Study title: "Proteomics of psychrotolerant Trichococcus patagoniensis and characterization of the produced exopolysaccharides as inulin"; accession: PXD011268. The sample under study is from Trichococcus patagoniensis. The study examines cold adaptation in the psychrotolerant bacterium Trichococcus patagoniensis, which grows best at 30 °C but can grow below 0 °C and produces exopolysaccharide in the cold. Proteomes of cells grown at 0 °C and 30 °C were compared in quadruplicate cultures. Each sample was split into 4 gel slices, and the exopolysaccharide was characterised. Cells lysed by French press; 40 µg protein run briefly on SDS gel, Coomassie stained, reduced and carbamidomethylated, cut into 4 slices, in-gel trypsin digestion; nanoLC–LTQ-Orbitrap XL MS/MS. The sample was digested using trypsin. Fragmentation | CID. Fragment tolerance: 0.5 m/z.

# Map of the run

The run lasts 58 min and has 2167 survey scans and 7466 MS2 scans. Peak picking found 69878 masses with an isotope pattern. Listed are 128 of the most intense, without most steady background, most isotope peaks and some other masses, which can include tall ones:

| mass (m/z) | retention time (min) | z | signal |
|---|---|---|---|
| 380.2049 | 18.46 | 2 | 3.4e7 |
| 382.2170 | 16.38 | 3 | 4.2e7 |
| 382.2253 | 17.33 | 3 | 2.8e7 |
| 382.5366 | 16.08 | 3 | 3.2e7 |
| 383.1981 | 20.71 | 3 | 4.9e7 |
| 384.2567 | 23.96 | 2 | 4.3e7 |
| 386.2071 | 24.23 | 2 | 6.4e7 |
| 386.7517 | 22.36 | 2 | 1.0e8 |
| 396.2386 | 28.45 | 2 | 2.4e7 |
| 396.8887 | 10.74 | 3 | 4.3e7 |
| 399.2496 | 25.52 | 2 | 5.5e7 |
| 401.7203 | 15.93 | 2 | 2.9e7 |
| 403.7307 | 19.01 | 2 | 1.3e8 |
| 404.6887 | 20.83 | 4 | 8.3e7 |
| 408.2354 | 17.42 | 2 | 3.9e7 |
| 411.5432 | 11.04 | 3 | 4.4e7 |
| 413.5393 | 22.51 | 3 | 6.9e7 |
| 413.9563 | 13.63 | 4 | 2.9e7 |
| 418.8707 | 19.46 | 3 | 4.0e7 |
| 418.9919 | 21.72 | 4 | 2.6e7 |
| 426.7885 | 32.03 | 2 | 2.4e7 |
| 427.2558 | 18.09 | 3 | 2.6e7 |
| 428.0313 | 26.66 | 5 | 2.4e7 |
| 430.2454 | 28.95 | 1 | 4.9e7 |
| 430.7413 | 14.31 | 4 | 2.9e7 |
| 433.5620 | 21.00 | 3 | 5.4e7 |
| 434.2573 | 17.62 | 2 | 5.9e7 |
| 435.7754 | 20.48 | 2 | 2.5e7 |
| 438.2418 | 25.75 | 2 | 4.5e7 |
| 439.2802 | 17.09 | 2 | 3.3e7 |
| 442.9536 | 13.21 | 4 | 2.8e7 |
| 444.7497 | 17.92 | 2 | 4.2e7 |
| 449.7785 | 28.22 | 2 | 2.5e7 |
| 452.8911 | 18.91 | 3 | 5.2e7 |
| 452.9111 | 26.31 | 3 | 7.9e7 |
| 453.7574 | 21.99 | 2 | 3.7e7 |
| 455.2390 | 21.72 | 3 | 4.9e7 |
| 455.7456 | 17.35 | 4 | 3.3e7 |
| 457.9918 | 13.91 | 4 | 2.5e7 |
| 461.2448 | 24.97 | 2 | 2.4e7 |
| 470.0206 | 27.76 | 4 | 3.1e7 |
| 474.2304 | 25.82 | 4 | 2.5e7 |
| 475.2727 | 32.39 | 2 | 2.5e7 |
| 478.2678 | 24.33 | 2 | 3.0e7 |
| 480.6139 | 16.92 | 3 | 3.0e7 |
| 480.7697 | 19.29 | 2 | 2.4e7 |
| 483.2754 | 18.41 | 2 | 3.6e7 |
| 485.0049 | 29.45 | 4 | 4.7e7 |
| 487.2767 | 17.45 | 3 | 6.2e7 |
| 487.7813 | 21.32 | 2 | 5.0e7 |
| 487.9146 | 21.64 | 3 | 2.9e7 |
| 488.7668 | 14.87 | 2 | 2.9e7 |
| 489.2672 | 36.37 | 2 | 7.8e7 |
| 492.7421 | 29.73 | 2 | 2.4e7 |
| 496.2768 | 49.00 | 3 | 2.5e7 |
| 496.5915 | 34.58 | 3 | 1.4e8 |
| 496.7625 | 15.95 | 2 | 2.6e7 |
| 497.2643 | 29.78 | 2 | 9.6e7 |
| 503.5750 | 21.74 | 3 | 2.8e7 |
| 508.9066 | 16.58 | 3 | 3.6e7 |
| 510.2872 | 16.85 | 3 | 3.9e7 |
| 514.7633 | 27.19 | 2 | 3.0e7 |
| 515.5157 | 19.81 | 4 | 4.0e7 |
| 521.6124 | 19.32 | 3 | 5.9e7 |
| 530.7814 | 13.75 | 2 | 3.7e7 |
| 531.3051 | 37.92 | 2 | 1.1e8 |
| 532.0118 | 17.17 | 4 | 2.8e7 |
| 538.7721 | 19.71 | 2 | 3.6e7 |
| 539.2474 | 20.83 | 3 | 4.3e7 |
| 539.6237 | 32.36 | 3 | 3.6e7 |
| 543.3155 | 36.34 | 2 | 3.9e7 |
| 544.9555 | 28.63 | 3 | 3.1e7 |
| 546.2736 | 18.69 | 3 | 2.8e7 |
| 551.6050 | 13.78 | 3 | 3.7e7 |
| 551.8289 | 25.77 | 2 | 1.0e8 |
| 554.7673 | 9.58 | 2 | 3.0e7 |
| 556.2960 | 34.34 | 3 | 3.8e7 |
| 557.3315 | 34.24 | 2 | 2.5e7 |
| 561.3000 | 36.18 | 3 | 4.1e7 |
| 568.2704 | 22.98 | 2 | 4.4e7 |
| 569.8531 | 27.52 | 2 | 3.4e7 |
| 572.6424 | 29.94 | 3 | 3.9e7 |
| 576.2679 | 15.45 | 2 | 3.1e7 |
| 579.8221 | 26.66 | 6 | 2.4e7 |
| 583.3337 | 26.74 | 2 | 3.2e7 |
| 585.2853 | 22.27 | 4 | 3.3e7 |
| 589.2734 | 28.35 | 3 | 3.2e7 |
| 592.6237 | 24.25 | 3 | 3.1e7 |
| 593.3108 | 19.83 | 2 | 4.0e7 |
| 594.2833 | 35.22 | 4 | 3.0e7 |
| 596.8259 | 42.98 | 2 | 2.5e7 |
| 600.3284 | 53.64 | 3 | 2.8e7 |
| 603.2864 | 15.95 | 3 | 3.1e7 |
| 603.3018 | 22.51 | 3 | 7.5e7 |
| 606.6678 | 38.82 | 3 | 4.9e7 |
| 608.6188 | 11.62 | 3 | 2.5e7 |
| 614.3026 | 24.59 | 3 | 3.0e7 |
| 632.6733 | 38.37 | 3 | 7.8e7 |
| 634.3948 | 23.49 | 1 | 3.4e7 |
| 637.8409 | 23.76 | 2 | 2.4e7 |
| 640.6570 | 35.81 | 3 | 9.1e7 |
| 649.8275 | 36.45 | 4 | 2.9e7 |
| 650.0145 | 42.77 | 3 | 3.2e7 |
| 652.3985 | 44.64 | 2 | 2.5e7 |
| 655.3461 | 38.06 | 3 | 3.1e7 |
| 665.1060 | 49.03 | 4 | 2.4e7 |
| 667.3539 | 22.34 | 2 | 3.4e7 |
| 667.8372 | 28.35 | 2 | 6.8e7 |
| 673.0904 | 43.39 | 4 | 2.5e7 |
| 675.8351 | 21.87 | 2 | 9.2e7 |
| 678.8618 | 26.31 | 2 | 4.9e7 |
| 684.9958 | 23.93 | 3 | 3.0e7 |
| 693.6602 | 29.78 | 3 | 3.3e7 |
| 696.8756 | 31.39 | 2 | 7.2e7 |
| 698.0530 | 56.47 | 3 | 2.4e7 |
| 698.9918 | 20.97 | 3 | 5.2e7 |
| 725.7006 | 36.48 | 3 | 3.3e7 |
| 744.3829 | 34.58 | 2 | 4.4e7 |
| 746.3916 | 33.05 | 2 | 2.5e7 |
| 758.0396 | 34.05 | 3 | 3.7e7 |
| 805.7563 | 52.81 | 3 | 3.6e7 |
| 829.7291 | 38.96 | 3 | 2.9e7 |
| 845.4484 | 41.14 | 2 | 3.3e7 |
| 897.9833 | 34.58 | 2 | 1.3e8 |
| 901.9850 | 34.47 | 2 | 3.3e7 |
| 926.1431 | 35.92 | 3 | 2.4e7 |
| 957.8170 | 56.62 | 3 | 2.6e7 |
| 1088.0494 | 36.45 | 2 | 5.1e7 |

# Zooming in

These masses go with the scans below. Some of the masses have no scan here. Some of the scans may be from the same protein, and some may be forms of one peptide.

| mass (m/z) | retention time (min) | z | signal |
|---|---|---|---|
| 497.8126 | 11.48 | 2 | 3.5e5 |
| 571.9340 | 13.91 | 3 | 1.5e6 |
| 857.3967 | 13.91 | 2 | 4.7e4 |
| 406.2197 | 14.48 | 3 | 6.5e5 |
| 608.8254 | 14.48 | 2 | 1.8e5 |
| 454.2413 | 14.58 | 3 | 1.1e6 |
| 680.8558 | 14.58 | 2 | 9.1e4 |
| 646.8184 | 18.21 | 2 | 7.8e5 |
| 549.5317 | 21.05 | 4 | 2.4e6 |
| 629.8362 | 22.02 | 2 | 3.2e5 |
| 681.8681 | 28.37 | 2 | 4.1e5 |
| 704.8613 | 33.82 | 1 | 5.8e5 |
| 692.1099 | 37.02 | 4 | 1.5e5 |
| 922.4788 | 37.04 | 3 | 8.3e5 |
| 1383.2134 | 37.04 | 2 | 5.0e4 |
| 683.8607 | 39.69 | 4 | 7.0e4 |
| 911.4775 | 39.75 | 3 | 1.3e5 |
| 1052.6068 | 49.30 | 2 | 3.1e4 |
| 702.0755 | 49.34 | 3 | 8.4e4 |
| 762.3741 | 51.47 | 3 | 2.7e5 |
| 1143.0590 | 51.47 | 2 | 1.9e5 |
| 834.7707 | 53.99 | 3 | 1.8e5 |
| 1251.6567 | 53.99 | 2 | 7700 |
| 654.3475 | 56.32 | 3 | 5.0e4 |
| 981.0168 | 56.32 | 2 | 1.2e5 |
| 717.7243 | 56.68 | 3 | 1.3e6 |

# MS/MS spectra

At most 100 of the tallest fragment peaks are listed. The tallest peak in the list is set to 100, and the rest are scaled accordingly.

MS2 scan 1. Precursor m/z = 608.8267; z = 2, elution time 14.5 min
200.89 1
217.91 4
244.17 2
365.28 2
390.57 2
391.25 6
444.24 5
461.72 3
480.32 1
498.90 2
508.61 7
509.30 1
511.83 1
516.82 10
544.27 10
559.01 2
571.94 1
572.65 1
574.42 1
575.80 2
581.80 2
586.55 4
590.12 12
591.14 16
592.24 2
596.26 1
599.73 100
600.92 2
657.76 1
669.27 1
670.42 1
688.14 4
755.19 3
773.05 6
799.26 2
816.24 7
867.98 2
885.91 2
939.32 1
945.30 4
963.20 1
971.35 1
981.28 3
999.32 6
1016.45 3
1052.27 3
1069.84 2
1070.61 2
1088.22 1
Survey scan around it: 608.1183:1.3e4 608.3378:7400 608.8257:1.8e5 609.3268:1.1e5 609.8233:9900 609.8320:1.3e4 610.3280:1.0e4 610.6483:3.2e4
Peak identities:
217.91: y2 +AK
444.24: y4 +LI
688.14: y6 +ED
816.24: y7 +K
945.30: y8 +E
1016.45: y9 +A
508.61: y9^2+
544.27: y10^2+ +A
773.05: b7
799.26: y7-NH3
755.19: b7-H2O
981.28: b9-H2O
1052.27: b10-H2O
599.73: parent-H2O^2+
Peptide call: EAAEKEDLIAK (secure)

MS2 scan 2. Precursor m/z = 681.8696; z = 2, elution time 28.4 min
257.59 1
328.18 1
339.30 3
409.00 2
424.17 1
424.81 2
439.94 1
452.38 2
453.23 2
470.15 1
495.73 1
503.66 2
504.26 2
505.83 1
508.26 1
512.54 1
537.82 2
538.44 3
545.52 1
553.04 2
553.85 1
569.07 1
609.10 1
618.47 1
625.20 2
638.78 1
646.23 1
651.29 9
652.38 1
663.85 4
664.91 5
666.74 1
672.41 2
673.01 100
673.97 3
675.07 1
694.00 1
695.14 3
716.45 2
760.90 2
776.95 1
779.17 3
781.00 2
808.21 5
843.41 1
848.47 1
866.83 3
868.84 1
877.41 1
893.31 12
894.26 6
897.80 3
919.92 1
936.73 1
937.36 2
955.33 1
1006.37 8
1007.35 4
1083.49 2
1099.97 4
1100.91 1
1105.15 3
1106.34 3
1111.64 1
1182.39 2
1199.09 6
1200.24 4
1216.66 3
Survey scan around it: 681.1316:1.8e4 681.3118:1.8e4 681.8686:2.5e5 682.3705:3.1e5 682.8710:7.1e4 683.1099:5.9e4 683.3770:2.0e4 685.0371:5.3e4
Peak identities:
409.00: y3 +YVK
651.29: y5 +IE
779.17: y6 +Q
893.31: y7 +N
1006.37: y8 +L
453.23: b4-NH3
695.14: b6-NH3
808.21: b7-NH3
937.36: b8-NH3
673.01: parent-H2O^2+
652.38: y5 M+1
894.26: y7 M+1
1007.35: y8 M+1
Peptide call: QEVLNQIEYVK (secure)

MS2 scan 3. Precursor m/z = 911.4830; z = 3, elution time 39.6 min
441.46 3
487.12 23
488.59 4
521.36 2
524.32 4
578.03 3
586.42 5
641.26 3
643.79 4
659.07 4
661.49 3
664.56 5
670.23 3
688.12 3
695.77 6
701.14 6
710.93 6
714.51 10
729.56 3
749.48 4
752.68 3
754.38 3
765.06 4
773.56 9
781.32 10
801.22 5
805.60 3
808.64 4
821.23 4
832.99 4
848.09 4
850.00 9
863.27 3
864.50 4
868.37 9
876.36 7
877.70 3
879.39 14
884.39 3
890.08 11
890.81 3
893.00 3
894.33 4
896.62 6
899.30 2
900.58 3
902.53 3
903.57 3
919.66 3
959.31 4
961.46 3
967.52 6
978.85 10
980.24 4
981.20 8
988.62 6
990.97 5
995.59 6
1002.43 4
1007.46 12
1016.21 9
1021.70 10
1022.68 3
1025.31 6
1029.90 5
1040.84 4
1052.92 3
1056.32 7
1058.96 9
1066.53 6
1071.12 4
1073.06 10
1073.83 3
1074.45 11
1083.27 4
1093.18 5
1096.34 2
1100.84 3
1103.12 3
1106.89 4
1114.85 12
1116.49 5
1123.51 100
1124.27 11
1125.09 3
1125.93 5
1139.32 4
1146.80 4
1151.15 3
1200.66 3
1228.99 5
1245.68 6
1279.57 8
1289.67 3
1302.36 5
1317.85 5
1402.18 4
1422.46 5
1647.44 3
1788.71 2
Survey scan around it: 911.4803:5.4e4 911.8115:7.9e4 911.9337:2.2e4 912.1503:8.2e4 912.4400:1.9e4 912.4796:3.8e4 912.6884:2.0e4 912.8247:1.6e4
Peak identities:
487.12: y4
586.42: y5 +V
1083.27: y22^2+
1245.68: y25^2+ +VIL
1302.36: y26^2+ +I
765.06: b16^2+
879.39: b18^2+ +LD
981.20: b20^2+ +GF
1123.51: b23^2+ +ADV
1279.57: b26^2+ +PNT
967.52: b10-H2O
1007.46: b21-H2O^2+
1114.85: b23-H2O^2+
Peptide call: EIVILTATSGDTGKAALDGFADVPNTR (secure)

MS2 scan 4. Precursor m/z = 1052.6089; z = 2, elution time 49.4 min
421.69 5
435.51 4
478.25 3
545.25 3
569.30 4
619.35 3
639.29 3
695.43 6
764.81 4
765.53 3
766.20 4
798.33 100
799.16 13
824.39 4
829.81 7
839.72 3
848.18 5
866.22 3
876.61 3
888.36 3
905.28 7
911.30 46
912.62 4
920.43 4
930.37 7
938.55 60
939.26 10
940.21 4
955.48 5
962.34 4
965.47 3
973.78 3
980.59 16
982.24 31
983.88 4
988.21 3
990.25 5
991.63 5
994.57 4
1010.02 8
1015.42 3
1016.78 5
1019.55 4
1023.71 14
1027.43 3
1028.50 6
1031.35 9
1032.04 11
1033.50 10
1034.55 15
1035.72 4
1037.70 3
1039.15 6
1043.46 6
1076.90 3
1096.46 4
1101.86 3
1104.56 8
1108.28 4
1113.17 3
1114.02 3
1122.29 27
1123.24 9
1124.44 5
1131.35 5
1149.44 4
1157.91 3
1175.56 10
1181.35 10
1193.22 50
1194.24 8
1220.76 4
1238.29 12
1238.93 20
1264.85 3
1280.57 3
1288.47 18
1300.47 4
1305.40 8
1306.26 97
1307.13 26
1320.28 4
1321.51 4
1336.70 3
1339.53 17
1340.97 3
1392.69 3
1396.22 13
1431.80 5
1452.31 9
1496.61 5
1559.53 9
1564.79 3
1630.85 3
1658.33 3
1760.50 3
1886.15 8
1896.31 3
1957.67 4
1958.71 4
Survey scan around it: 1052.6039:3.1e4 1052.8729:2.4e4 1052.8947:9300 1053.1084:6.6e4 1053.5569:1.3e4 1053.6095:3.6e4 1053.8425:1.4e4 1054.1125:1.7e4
Peak identities:
545.25: y5
798.33: y8 +PGV
911.30: y9 +L
982.24: y10 +A
1181.35: y13 +GAA
1238.29: y14 +G
1339.53: y15 +T
938.55: y21^2+
866.22: b9
1122.29: b13
1193.22: b14 +A
1306.26: b15 +L
1559.53: b18 +PGV
1321.51: y15-H2O
848.18: b9-H2O
905.28: b10-H2O
962.34: b11-H2O
1033.50: b12-H2O
1175.56: b14-H2O
1288.47: b15-H2O
1043.46: parent-H2O^2+
799.16: y8 M+1
1123.24: b13 M+1
1194.24: b14 M+1
1307.13: b15 M+1
Peptide call: DLPGGIVLTGGAAALPGVVDLAK (probable)

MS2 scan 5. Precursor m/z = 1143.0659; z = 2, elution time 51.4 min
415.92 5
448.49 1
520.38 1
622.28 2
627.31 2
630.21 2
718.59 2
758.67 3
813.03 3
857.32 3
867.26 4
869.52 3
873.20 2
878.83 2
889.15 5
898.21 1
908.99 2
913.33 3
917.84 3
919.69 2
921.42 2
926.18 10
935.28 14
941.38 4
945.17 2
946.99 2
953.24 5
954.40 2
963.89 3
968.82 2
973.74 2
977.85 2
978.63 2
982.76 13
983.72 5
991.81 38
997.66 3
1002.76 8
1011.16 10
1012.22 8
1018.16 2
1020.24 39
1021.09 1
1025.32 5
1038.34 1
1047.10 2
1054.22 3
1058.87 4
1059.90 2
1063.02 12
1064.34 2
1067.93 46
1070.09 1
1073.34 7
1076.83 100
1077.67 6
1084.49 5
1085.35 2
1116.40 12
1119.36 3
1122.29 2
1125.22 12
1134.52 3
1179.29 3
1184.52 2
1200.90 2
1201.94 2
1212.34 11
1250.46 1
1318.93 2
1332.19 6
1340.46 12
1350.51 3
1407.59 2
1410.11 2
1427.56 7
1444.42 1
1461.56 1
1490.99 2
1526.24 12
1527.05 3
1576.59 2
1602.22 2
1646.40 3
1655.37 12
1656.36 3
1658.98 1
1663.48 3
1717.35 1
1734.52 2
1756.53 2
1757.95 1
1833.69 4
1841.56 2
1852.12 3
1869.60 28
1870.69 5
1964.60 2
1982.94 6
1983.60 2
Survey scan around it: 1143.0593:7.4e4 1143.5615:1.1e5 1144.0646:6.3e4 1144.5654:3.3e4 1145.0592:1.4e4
Peak identities:
415.92: y4
1073.34: y10
1663.48: y15
1833.69: y17 +VA
953.24: b9
1212.34: b11 +MQ
1340.46: b12 +Q
1427.56: b13 +S
1526.24: b14 +V
1655.37: b15 +E
1756.53: b16 +T
1869.60: b17 +I
991.81: b18^2+ +L
1020.24: b19^2+ +G
1076.83: b20^2+ +L
1646.40: y15-NH3
935.28: b9-H2O
926.18: b17-H2O^2+
982.76: b18-H2O^2+
1011.16: b19-H2O^2+
1067.93: b20-H2O^2+
954.40: b9 M+1
1527.05: b14 M+1
1656.36: b15 M+1
1870.69: b17 M+1
Peptide call: HNTVVASDEMQQSVETILGLN (secure)

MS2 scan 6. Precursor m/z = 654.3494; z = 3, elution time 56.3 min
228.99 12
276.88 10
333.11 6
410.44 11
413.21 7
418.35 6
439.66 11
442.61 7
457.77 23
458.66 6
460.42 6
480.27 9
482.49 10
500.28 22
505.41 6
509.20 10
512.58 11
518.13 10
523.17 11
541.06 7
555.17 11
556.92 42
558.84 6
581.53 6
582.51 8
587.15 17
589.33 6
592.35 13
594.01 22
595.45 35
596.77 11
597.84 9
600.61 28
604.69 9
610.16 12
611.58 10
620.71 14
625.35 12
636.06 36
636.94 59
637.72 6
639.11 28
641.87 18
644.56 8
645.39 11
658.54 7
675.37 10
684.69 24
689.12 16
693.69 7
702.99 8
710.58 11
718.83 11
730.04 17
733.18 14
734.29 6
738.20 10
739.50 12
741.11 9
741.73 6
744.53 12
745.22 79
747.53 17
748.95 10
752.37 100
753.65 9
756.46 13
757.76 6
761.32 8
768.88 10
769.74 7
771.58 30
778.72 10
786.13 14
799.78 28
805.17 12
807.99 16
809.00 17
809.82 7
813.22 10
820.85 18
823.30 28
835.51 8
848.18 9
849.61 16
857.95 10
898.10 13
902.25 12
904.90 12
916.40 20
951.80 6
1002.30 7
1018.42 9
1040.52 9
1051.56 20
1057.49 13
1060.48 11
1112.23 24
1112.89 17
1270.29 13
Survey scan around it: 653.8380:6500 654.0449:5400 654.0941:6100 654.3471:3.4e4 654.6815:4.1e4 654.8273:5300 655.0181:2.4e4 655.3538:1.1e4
Peak identities:
480.27: y4
916.40: y7 +YC(+57.02)I
1112.23: y9 +PV
556.92: y9^2+
752.37: y12^2+ +PFF
809.00: y13^2+ +I
555.17: b6
523.17: b10^2+
604.69: b11^2+ +Y
684.69: b12^2+ +C(+57.02)
741.11: b13^2+ +I
595.45: b11-H2O^2+
Peptide call: ASSVIPFFPVYC(+57.02)IGLYK (probable)

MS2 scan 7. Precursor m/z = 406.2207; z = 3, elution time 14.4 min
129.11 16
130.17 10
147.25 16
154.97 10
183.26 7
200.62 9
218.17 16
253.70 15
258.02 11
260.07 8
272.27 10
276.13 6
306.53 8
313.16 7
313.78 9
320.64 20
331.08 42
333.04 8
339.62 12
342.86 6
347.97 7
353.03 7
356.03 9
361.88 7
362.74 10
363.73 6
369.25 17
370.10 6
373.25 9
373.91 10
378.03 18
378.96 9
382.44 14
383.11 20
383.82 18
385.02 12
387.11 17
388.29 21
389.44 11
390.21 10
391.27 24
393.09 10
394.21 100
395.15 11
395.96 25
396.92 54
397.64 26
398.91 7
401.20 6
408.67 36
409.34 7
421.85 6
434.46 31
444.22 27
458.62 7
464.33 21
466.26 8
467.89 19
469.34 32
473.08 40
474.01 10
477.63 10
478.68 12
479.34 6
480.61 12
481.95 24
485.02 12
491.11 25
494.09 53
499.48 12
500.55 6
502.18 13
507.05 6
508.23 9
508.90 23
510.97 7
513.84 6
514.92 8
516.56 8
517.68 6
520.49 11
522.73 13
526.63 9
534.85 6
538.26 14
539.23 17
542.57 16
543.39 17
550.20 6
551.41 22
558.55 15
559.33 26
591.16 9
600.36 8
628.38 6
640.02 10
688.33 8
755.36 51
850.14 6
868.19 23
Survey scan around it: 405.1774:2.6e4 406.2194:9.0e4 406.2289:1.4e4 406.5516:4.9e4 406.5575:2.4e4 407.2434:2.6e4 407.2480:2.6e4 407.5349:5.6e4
Same neutral mass as scan 1, in a different charge state and at about the same time. Recurring here: that scan's y2, y4, y6 and y9^2+.
Peak identities:
218.17: y2 +AK
331.08: y3 +I
444.22: y4 +L
559.33: y5 +D
688.33: y6 +E
408.67: y7^2+ +K
473.08: y8^2+ +E
508.90: y9^2+ +A
401.20: b4
387.11: b7^2+ +KED
313.16: y3-H2O
383.11: b4-H2O
Peptide call: EAAEKEDLIAK (secure)

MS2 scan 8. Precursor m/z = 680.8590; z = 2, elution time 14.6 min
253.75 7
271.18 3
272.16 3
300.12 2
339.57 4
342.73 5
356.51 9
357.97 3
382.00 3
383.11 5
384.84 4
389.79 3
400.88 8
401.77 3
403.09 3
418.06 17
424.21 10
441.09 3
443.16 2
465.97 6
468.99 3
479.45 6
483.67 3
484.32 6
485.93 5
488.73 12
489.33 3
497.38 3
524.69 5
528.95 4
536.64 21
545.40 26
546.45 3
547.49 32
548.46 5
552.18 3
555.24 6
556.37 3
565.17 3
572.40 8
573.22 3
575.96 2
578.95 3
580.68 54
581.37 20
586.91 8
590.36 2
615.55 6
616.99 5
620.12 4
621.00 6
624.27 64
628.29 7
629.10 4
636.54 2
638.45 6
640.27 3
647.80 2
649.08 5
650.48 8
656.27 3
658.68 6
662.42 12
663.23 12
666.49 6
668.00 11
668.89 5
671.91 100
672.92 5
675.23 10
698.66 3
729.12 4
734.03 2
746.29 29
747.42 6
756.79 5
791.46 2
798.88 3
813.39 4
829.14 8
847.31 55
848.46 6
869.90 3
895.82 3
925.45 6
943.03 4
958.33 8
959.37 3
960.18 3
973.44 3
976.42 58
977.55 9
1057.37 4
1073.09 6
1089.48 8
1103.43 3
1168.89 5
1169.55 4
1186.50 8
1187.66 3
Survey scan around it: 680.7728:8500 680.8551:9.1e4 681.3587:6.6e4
Peak identities:
418.06: y3 +NER
675.23: y5 +KE
746.29: y6 +A
847.31: y7 +T
424.21: y7^2+
976.42: y8 +E
488.73: y8^2+
1089.48: y9 +I
545.40: y9^2+
580.68: y10^2+ +A
624.27: y11^2+ +S
272.16: b3 +ISA
1186.50: b11
958.33: y8-H2O
925.45: b9-H2O
1169.55: b11-NH3
671.91: parent-H2O^2+
747.42: y6 M+1
848.46: y7 M+1
977.55: y8 M+1
1187.66: b11 M+1
Peptide call: ISAIETAKENER (secure)

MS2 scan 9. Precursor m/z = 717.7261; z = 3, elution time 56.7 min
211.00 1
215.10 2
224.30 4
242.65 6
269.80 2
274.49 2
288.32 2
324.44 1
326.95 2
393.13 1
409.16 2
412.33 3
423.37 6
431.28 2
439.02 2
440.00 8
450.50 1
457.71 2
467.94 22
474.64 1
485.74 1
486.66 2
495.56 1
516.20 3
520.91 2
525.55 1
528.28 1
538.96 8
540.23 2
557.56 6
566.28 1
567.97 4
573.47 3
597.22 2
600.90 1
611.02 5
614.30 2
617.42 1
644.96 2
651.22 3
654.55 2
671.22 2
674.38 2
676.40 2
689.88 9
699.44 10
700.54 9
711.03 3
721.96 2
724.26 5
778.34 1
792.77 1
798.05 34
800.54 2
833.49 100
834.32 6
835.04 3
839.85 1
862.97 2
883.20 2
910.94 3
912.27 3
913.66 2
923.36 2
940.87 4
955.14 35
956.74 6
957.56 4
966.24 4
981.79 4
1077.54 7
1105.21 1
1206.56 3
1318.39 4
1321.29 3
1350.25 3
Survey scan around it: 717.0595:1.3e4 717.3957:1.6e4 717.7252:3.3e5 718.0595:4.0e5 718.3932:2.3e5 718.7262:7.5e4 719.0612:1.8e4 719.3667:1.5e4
Peak identities:
611.02: y5
966.24: y8 +ELL
798.05: y14^2+
833.49: y15^2+ +A
955.14: y18^2+ +SGV
467.94: b5-H2O
538.96: b6-H2O
Peptide call: ELSGVAFPAAIEELLHAEVR (secure)

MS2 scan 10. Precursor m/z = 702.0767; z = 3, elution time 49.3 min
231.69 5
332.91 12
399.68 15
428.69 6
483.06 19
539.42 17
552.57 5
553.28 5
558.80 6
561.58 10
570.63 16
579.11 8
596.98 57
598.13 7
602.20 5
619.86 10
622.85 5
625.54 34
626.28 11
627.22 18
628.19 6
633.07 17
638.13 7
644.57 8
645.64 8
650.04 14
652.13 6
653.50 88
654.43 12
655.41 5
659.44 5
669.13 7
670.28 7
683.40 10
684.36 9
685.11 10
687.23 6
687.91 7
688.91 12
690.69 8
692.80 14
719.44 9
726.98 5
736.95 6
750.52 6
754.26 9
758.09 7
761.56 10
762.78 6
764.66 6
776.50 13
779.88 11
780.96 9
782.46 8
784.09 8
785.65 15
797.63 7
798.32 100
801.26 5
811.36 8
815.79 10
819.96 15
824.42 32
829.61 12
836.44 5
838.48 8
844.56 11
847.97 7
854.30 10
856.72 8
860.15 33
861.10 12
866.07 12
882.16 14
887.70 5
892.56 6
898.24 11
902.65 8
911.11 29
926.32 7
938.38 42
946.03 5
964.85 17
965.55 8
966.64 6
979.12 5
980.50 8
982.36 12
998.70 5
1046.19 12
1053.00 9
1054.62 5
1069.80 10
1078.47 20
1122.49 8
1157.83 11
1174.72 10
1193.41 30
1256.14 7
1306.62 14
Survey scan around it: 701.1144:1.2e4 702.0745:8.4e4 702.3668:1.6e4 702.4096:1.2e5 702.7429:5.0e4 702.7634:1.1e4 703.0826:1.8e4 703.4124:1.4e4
Same neutral mass as scan 4, at another charge and at about the same time. The peaks in common include that scan's b13, b14, b15, y8, y10 and y21^2+.
Peak identities:
798.32: y8
399.68: y8^2+
982.36: y10 +AL
619.86: y14^2+
670.28: y15^2+ +T
726.98: y16^2+ +L
776.50: y17^2+ +V
938.38: y21^2+
652.13: b7
980.50: b11
1122.49: b13 +AA
561.58: b13^2+
1193.41: b14 +A
596.98: b14^2+
1306.62: b15 +L
653.50: b15^2+
626.28: y6-H2O
627.22: y6-NH3
628.19: y6-NH3 M+1
Peptide call: DLPGGIVLTGGAAALPGVVDLAK (secure)

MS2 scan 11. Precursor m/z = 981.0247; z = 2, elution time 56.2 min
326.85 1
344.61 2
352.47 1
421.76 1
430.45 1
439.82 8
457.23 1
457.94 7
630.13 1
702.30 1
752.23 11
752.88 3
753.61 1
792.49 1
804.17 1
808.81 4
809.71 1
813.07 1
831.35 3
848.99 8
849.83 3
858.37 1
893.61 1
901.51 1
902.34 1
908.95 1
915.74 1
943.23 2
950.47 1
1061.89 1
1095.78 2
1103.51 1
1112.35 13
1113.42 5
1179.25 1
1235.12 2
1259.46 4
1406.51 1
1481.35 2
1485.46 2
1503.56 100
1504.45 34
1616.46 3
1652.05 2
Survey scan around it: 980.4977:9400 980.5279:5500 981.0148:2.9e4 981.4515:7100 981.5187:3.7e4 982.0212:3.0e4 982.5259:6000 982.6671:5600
Same neutral mass as scan 6, at another charge and at about the same time. Recurring here: that scan's y9, y12^2+ and y13^2+.
Peak identities:
1112.35: y9
1259.46: y10 +F
1503.56: y12 +PF
752.23: y12^2+
1616.46: y13 +I
808.81: y13^2+
457.94: b5
848.99: b8 +PFF
439.82: b5-H2O
831.35: b8-H2O
849.83: b8 M+1
1113.42: y9 M+1
1504.45: y12 M+1
Peptide call: ASSVIPFFPVYC(+57.02)IGLYK (secure)

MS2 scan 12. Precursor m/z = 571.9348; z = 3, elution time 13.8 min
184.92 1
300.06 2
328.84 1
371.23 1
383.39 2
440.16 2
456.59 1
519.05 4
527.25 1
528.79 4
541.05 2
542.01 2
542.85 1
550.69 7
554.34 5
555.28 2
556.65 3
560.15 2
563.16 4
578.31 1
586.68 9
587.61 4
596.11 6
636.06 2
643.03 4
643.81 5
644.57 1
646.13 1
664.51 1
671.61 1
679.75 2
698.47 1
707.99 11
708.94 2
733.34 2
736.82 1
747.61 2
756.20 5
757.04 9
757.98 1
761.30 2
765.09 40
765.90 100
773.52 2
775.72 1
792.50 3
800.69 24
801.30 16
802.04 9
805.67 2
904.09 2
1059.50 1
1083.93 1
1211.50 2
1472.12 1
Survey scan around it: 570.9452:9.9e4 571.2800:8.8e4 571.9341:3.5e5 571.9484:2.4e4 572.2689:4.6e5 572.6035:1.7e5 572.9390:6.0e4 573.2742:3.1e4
Peak identities:
586.68: y11^2+
707.99: y13^2+ +EI
765.09: y14^2+ +D
800.69: y15^2+ +A
1059.50: b10
Peptide call: IADEINNM(+15.99)AAQAHDGK (secure)

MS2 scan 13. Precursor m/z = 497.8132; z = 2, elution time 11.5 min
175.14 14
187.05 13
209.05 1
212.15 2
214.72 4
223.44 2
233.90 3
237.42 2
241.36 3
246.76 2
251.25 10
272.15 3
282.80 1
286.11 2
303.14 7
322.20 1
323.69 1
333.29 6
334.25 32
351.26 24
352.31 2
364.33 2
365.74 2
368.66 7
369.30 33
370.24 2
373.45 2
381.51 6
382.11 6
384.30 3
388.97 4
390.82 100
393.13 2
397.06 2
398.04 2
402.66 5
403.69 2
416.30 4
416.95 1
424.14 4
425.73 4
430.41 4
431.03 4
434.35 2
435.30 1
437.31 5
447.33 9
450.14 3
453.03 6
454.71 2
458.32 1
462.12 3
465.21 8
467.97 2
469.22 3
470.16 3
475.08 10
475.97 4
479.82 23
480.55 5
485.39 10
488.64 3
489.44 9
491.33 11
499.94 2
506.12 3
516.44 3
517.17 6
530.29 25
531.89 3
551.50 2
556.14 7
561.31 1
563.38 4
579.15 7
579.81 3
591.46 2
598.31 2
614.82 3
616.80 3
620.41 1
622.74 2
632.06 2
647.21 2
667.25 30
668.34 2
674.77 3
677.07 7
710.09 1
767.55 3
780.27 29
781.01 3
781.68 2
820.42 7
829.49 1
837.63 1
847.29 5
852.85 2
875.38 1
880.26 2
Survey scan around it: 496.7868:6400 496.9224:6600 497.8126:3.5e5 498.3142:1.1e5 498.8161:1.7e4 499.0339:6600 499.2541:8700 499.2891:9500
Peak identities:
175.14: y1 +R
303.14: y2 +K
416.30: y3 +I
530.29: y4 +N
667.25: y5 +H
334.25: y5^2+
780.27: y6 +I
390.82: y6^2+
465.21: b4
820.42: b7 +NIK
187.05: a2
447.33: y7^2+ or b4-H2O
668.34: y5 M+1
Peptide call: TIIHNIKR (secure)

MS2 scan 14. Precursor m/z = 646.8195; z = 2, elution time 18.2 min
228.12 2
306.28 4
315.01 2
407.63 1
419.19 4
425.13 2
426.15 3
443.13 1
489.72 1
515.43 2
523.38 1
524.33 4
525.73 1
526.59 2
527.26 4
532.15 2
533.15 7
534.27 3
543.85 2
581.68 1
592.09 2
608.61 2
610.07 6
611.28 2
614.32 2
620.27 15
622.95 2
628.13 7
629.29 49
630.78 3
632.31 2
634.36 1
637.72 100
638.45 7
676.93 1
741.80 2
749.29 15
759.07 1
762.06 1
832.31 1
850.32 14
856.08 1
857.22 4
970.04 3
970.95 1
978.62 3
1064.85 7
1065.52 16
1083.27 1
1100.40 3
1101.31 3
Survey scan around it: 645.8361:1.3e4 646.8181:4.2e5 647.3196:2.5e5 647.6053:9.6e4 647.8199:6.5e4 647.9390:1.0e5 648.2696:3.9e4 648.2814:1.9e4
Peak identities:
306.28: y2 +MR
419.19: y3 +L
749.29: y6 +TND
850.32: y7 +T
978.62: y8 +Q
1065.52: y9 +S
228.12: b2 +QV
425.13: b4-H2O
426.15: b4-NH3
527.26: b5-NH3
857.22: b8-NH3
1100.40: b10-H2O
637.72: parent-H2O^2+
Peptide call: QVSQTTNDLMR (secure)

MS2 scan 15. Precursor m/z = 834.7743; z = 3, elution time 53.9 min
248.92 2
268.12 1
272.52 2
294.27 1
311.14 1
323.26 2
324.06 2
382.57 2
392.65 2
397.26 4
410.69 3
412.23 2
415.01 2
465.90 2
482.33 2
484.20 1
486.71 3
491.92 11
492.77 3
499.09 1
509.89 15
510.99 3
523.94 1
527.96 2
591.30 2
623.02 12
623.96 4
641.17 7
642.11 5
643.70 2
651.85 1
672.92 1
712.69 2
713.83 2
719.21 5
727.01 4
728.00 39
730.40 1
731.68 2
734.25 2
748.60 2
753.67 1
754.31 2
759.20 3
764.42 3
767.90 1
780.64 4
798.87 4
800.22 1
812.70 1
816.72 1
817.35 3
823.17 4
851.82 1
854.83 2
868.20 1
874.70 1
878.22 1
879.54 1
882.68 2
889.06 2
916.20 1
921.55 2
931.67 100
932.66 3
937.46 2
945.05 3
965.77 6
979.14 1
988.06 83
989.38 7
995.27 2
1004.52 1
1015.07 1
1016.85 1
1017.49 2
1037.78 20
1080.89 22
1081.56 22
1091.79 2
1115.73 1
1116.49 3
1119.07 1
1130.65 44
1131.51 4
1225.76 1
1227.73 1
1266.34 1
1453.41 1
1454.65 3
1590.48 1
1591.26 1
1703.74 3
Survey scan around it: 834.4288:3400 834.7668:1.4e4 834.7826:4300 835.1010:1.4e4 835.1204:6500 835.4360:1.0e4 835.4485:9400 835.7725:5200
Peak identities:
415.01: y7^2+
931.67: y16^2+
988.06: y17^2+ +I
1037.78: y18^2+ +V
1080.89: y19^2+ +S
1130.65: y20^2+ +V
764.42: b14^2+
727.01: b13-H2O^2+
Peptide call: EIVSVIPEEFIVDGFDGIRDPR (secure)

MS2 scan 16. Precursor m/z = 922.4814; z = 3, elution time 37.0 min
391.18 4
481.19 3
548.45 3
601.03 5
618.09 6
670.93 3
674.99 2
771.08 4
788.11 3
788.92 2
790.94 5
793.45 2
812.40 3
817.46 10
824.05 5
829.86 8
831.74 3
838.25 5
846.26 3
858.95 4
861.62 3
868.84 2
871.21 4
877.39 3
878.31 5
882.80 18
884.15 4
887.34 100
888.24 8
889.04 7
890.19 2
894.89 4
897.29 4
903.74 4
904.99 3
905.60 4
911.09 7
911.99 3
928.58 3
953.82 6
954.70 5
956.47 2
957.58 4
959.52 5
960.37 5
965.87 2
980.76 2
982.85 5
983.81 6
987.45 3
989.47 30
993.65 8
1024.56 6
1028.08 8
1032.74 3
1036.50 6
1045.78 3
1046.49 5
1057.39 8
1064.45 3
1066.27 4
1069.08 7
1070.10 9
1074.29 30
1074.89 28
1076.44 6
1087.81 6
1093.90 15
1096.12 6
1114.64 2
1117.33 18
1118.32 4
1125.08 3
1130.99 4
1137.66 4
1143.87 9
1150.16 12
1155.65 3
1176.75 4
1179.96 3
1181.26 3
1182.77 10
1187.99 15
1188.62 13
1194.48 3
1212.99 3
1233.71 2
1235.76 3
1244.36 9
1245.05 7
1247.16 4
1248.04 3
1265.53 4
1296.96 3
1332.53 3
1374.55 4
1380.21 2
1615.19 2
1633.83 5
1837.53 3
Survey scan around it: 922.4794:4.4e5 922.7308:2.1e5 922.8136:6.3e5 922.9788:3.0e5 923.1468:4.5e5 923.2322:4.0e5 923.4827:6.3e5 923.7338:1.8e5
Peak identities:
928.58: y9
989.47: y19^2+
1187.99: y23^2+
1244.36: y24^2+ +I
391.18: b3 +NYI
1057.39: b10-H2O
1074.29: b20^2+ or y21^2+
Peptide call: NYINIGIATDTDNGLYVPNVKGANTK (secure)

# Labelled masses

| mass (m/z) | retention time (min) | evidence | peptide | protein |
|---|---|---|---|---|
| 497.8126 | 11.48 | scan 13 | TIIHNIKR | ftsA |
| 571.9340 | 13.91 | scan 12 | IADEINNM(+15.99)AAQAHDGK | Dihydrolipoamide acetyltransferase component of pyruvate dehydrogenase complex (A0A2T5IRD0) |
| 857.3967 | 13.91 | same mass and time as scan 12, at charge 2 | IADEINNM(+15.99)AAQAHDGK | Dihydrolipoamide acetyltransferase component of pyruvate dehydrogenase complex (A0A2T5IRD0) |
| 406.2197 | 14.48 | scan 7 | EAAEKEDLIAK | trans-2-enoyl-CoA reductase (NAD(+)) (A0A2T5IEH6) |
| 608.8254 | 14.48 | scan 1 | EAAEKEDLIAK | trans-2-enoyl-CoA reductase (NAD(+)) (A0A2T5IEH6) |
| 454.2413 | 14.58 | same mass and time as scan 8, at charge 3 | ISAIETAKENER | Uncharacterized protein YaaN involved in tellurite resistance (A0A2T5IR40) |
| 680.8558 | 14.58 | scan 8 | ISAIETAKENER | Uncharacterized protein YaaN involved in tellurite resistance (A0A2T5IR40) |
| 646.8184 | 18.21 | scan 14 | QVSQTTNDLMR | Uncharacterized protein YaaN involved in tellurite resistance (A0A2T5IR40) |
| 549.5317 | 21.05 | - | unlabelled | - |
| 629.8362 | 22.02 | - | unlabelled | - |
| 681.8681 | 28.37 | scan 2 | QEVLNQIEYVK | trans-2-enoyl-CoA reductase (NAD(+)) (A0A2T5IEH6) |
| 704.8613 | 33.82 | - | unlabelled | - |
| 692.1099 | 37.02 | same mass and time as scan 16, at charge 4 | NYINIGIATDTDNGLYVPNVKGANTK | Dihydrolipoamide acetyltransferase component of pyruvate dehydrogenase complex (A0A2T5IRD0) |
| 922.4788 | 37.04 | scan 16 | NYINIGIATDTDNGLYVPNVKGANTK | Dihydrolipoamide acetyltransferase component of pyruvate dehydrogenase complex (A0A2T5IRD0) |
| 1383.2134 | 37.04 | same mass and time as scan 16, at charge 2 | NYINIGIATDTDNGLYVPNVKGANTK | Dihydrolipoamide acetyltransferase component of pyruvate dehydrogenase complex (A0A2T5IRD0) |
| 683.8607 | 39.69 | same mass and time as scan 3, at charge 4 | EIVILTATSGDTGKAALDGFADVPNTR | Threonine synthase (A0A2T5IDU3) |
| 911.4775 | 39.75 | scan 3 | EIVILTATSGDTGKAALDGFADVPNTR | Threonine synthase (A0A2T5IDU3) |
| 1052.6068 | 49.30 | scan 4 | DLPGGIVLTGGAAALPGVVDLAK | ftsA |
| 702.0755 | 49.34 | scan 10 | DLPGGIVLTGGAAALPGVVDLAK | ftsA |
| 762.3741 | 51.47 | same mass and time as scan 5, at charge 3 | HNTVVASDEMQQSVETILGLN | Threonine synthase (A0A2T5IDU3) |
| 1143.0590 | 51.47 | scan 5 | HNTVVASDEMQQSVETILGLN | Threonine synthase (A0A2T5IDU3) |
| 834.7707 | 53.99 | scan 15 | EIVSVIPEEFIVDGFDGIRDPR | ftsA |
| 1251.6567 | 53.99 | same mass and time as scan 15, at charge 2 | EIVSVIPEEFIVDGFDGIRDPR | ftsA |
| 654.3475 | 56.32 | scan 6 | ASSVIPFFPVYC(+57.02)IGLYK | trans-2-enoyl-CoA reductase (NAD(+)) (A0A2T5IEH6) |
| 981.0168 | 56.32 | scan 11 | ASSVIPFFPVYC(+57.02)IGLYK | trans-2-enoyl-CoA reductase (NAD(+)) (A0A2T5IEH6) |
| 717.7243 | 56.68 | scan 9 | ELSGVAFPAAIEELLHAEVR | Threonine synthase (A0A2T5IDU3) |

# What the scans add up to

- Scans 1, 2, 6, 7 and 11: 3 peptides of trans-2-enoyl-CoA reductase (NAD(+)) (C8U37_11826, A0A2T5IEH6). These scans cover residues 23-33, 97-107 and 279-295 of its 398 residues.
- Scans 3, 5 and 9: 3 peptides of Threonine synthase (C8U37_11926, A0A2T5IDU3). These scans cover residues 134-160 and 455-495 of its 495 residues.
- Scans 4, 10, 13 and 15: 3 peptides of Cell division protein FtsA (ftsA, A0A2T5IR26). These scans cover residues 139-160, 179-186 and 332-354 of its 453 residues.
- Scans 8 and 14: 2 peptides of Uncharacterized protein YaaN involved in tellurite resistance (C8U37_101131, A0A2T5IR40). These scans cover residues 316-326 and 334-345 of its 407 residues.
- Scans 12 and 16: 2 peptides of Dihydrolipoamide acetyltransferase component of pyruvate dehydrogenase complex (C8U37_101219, A0A2T5IRD0). These scans cover residues 406-431 and 436-451 of its 547 residues.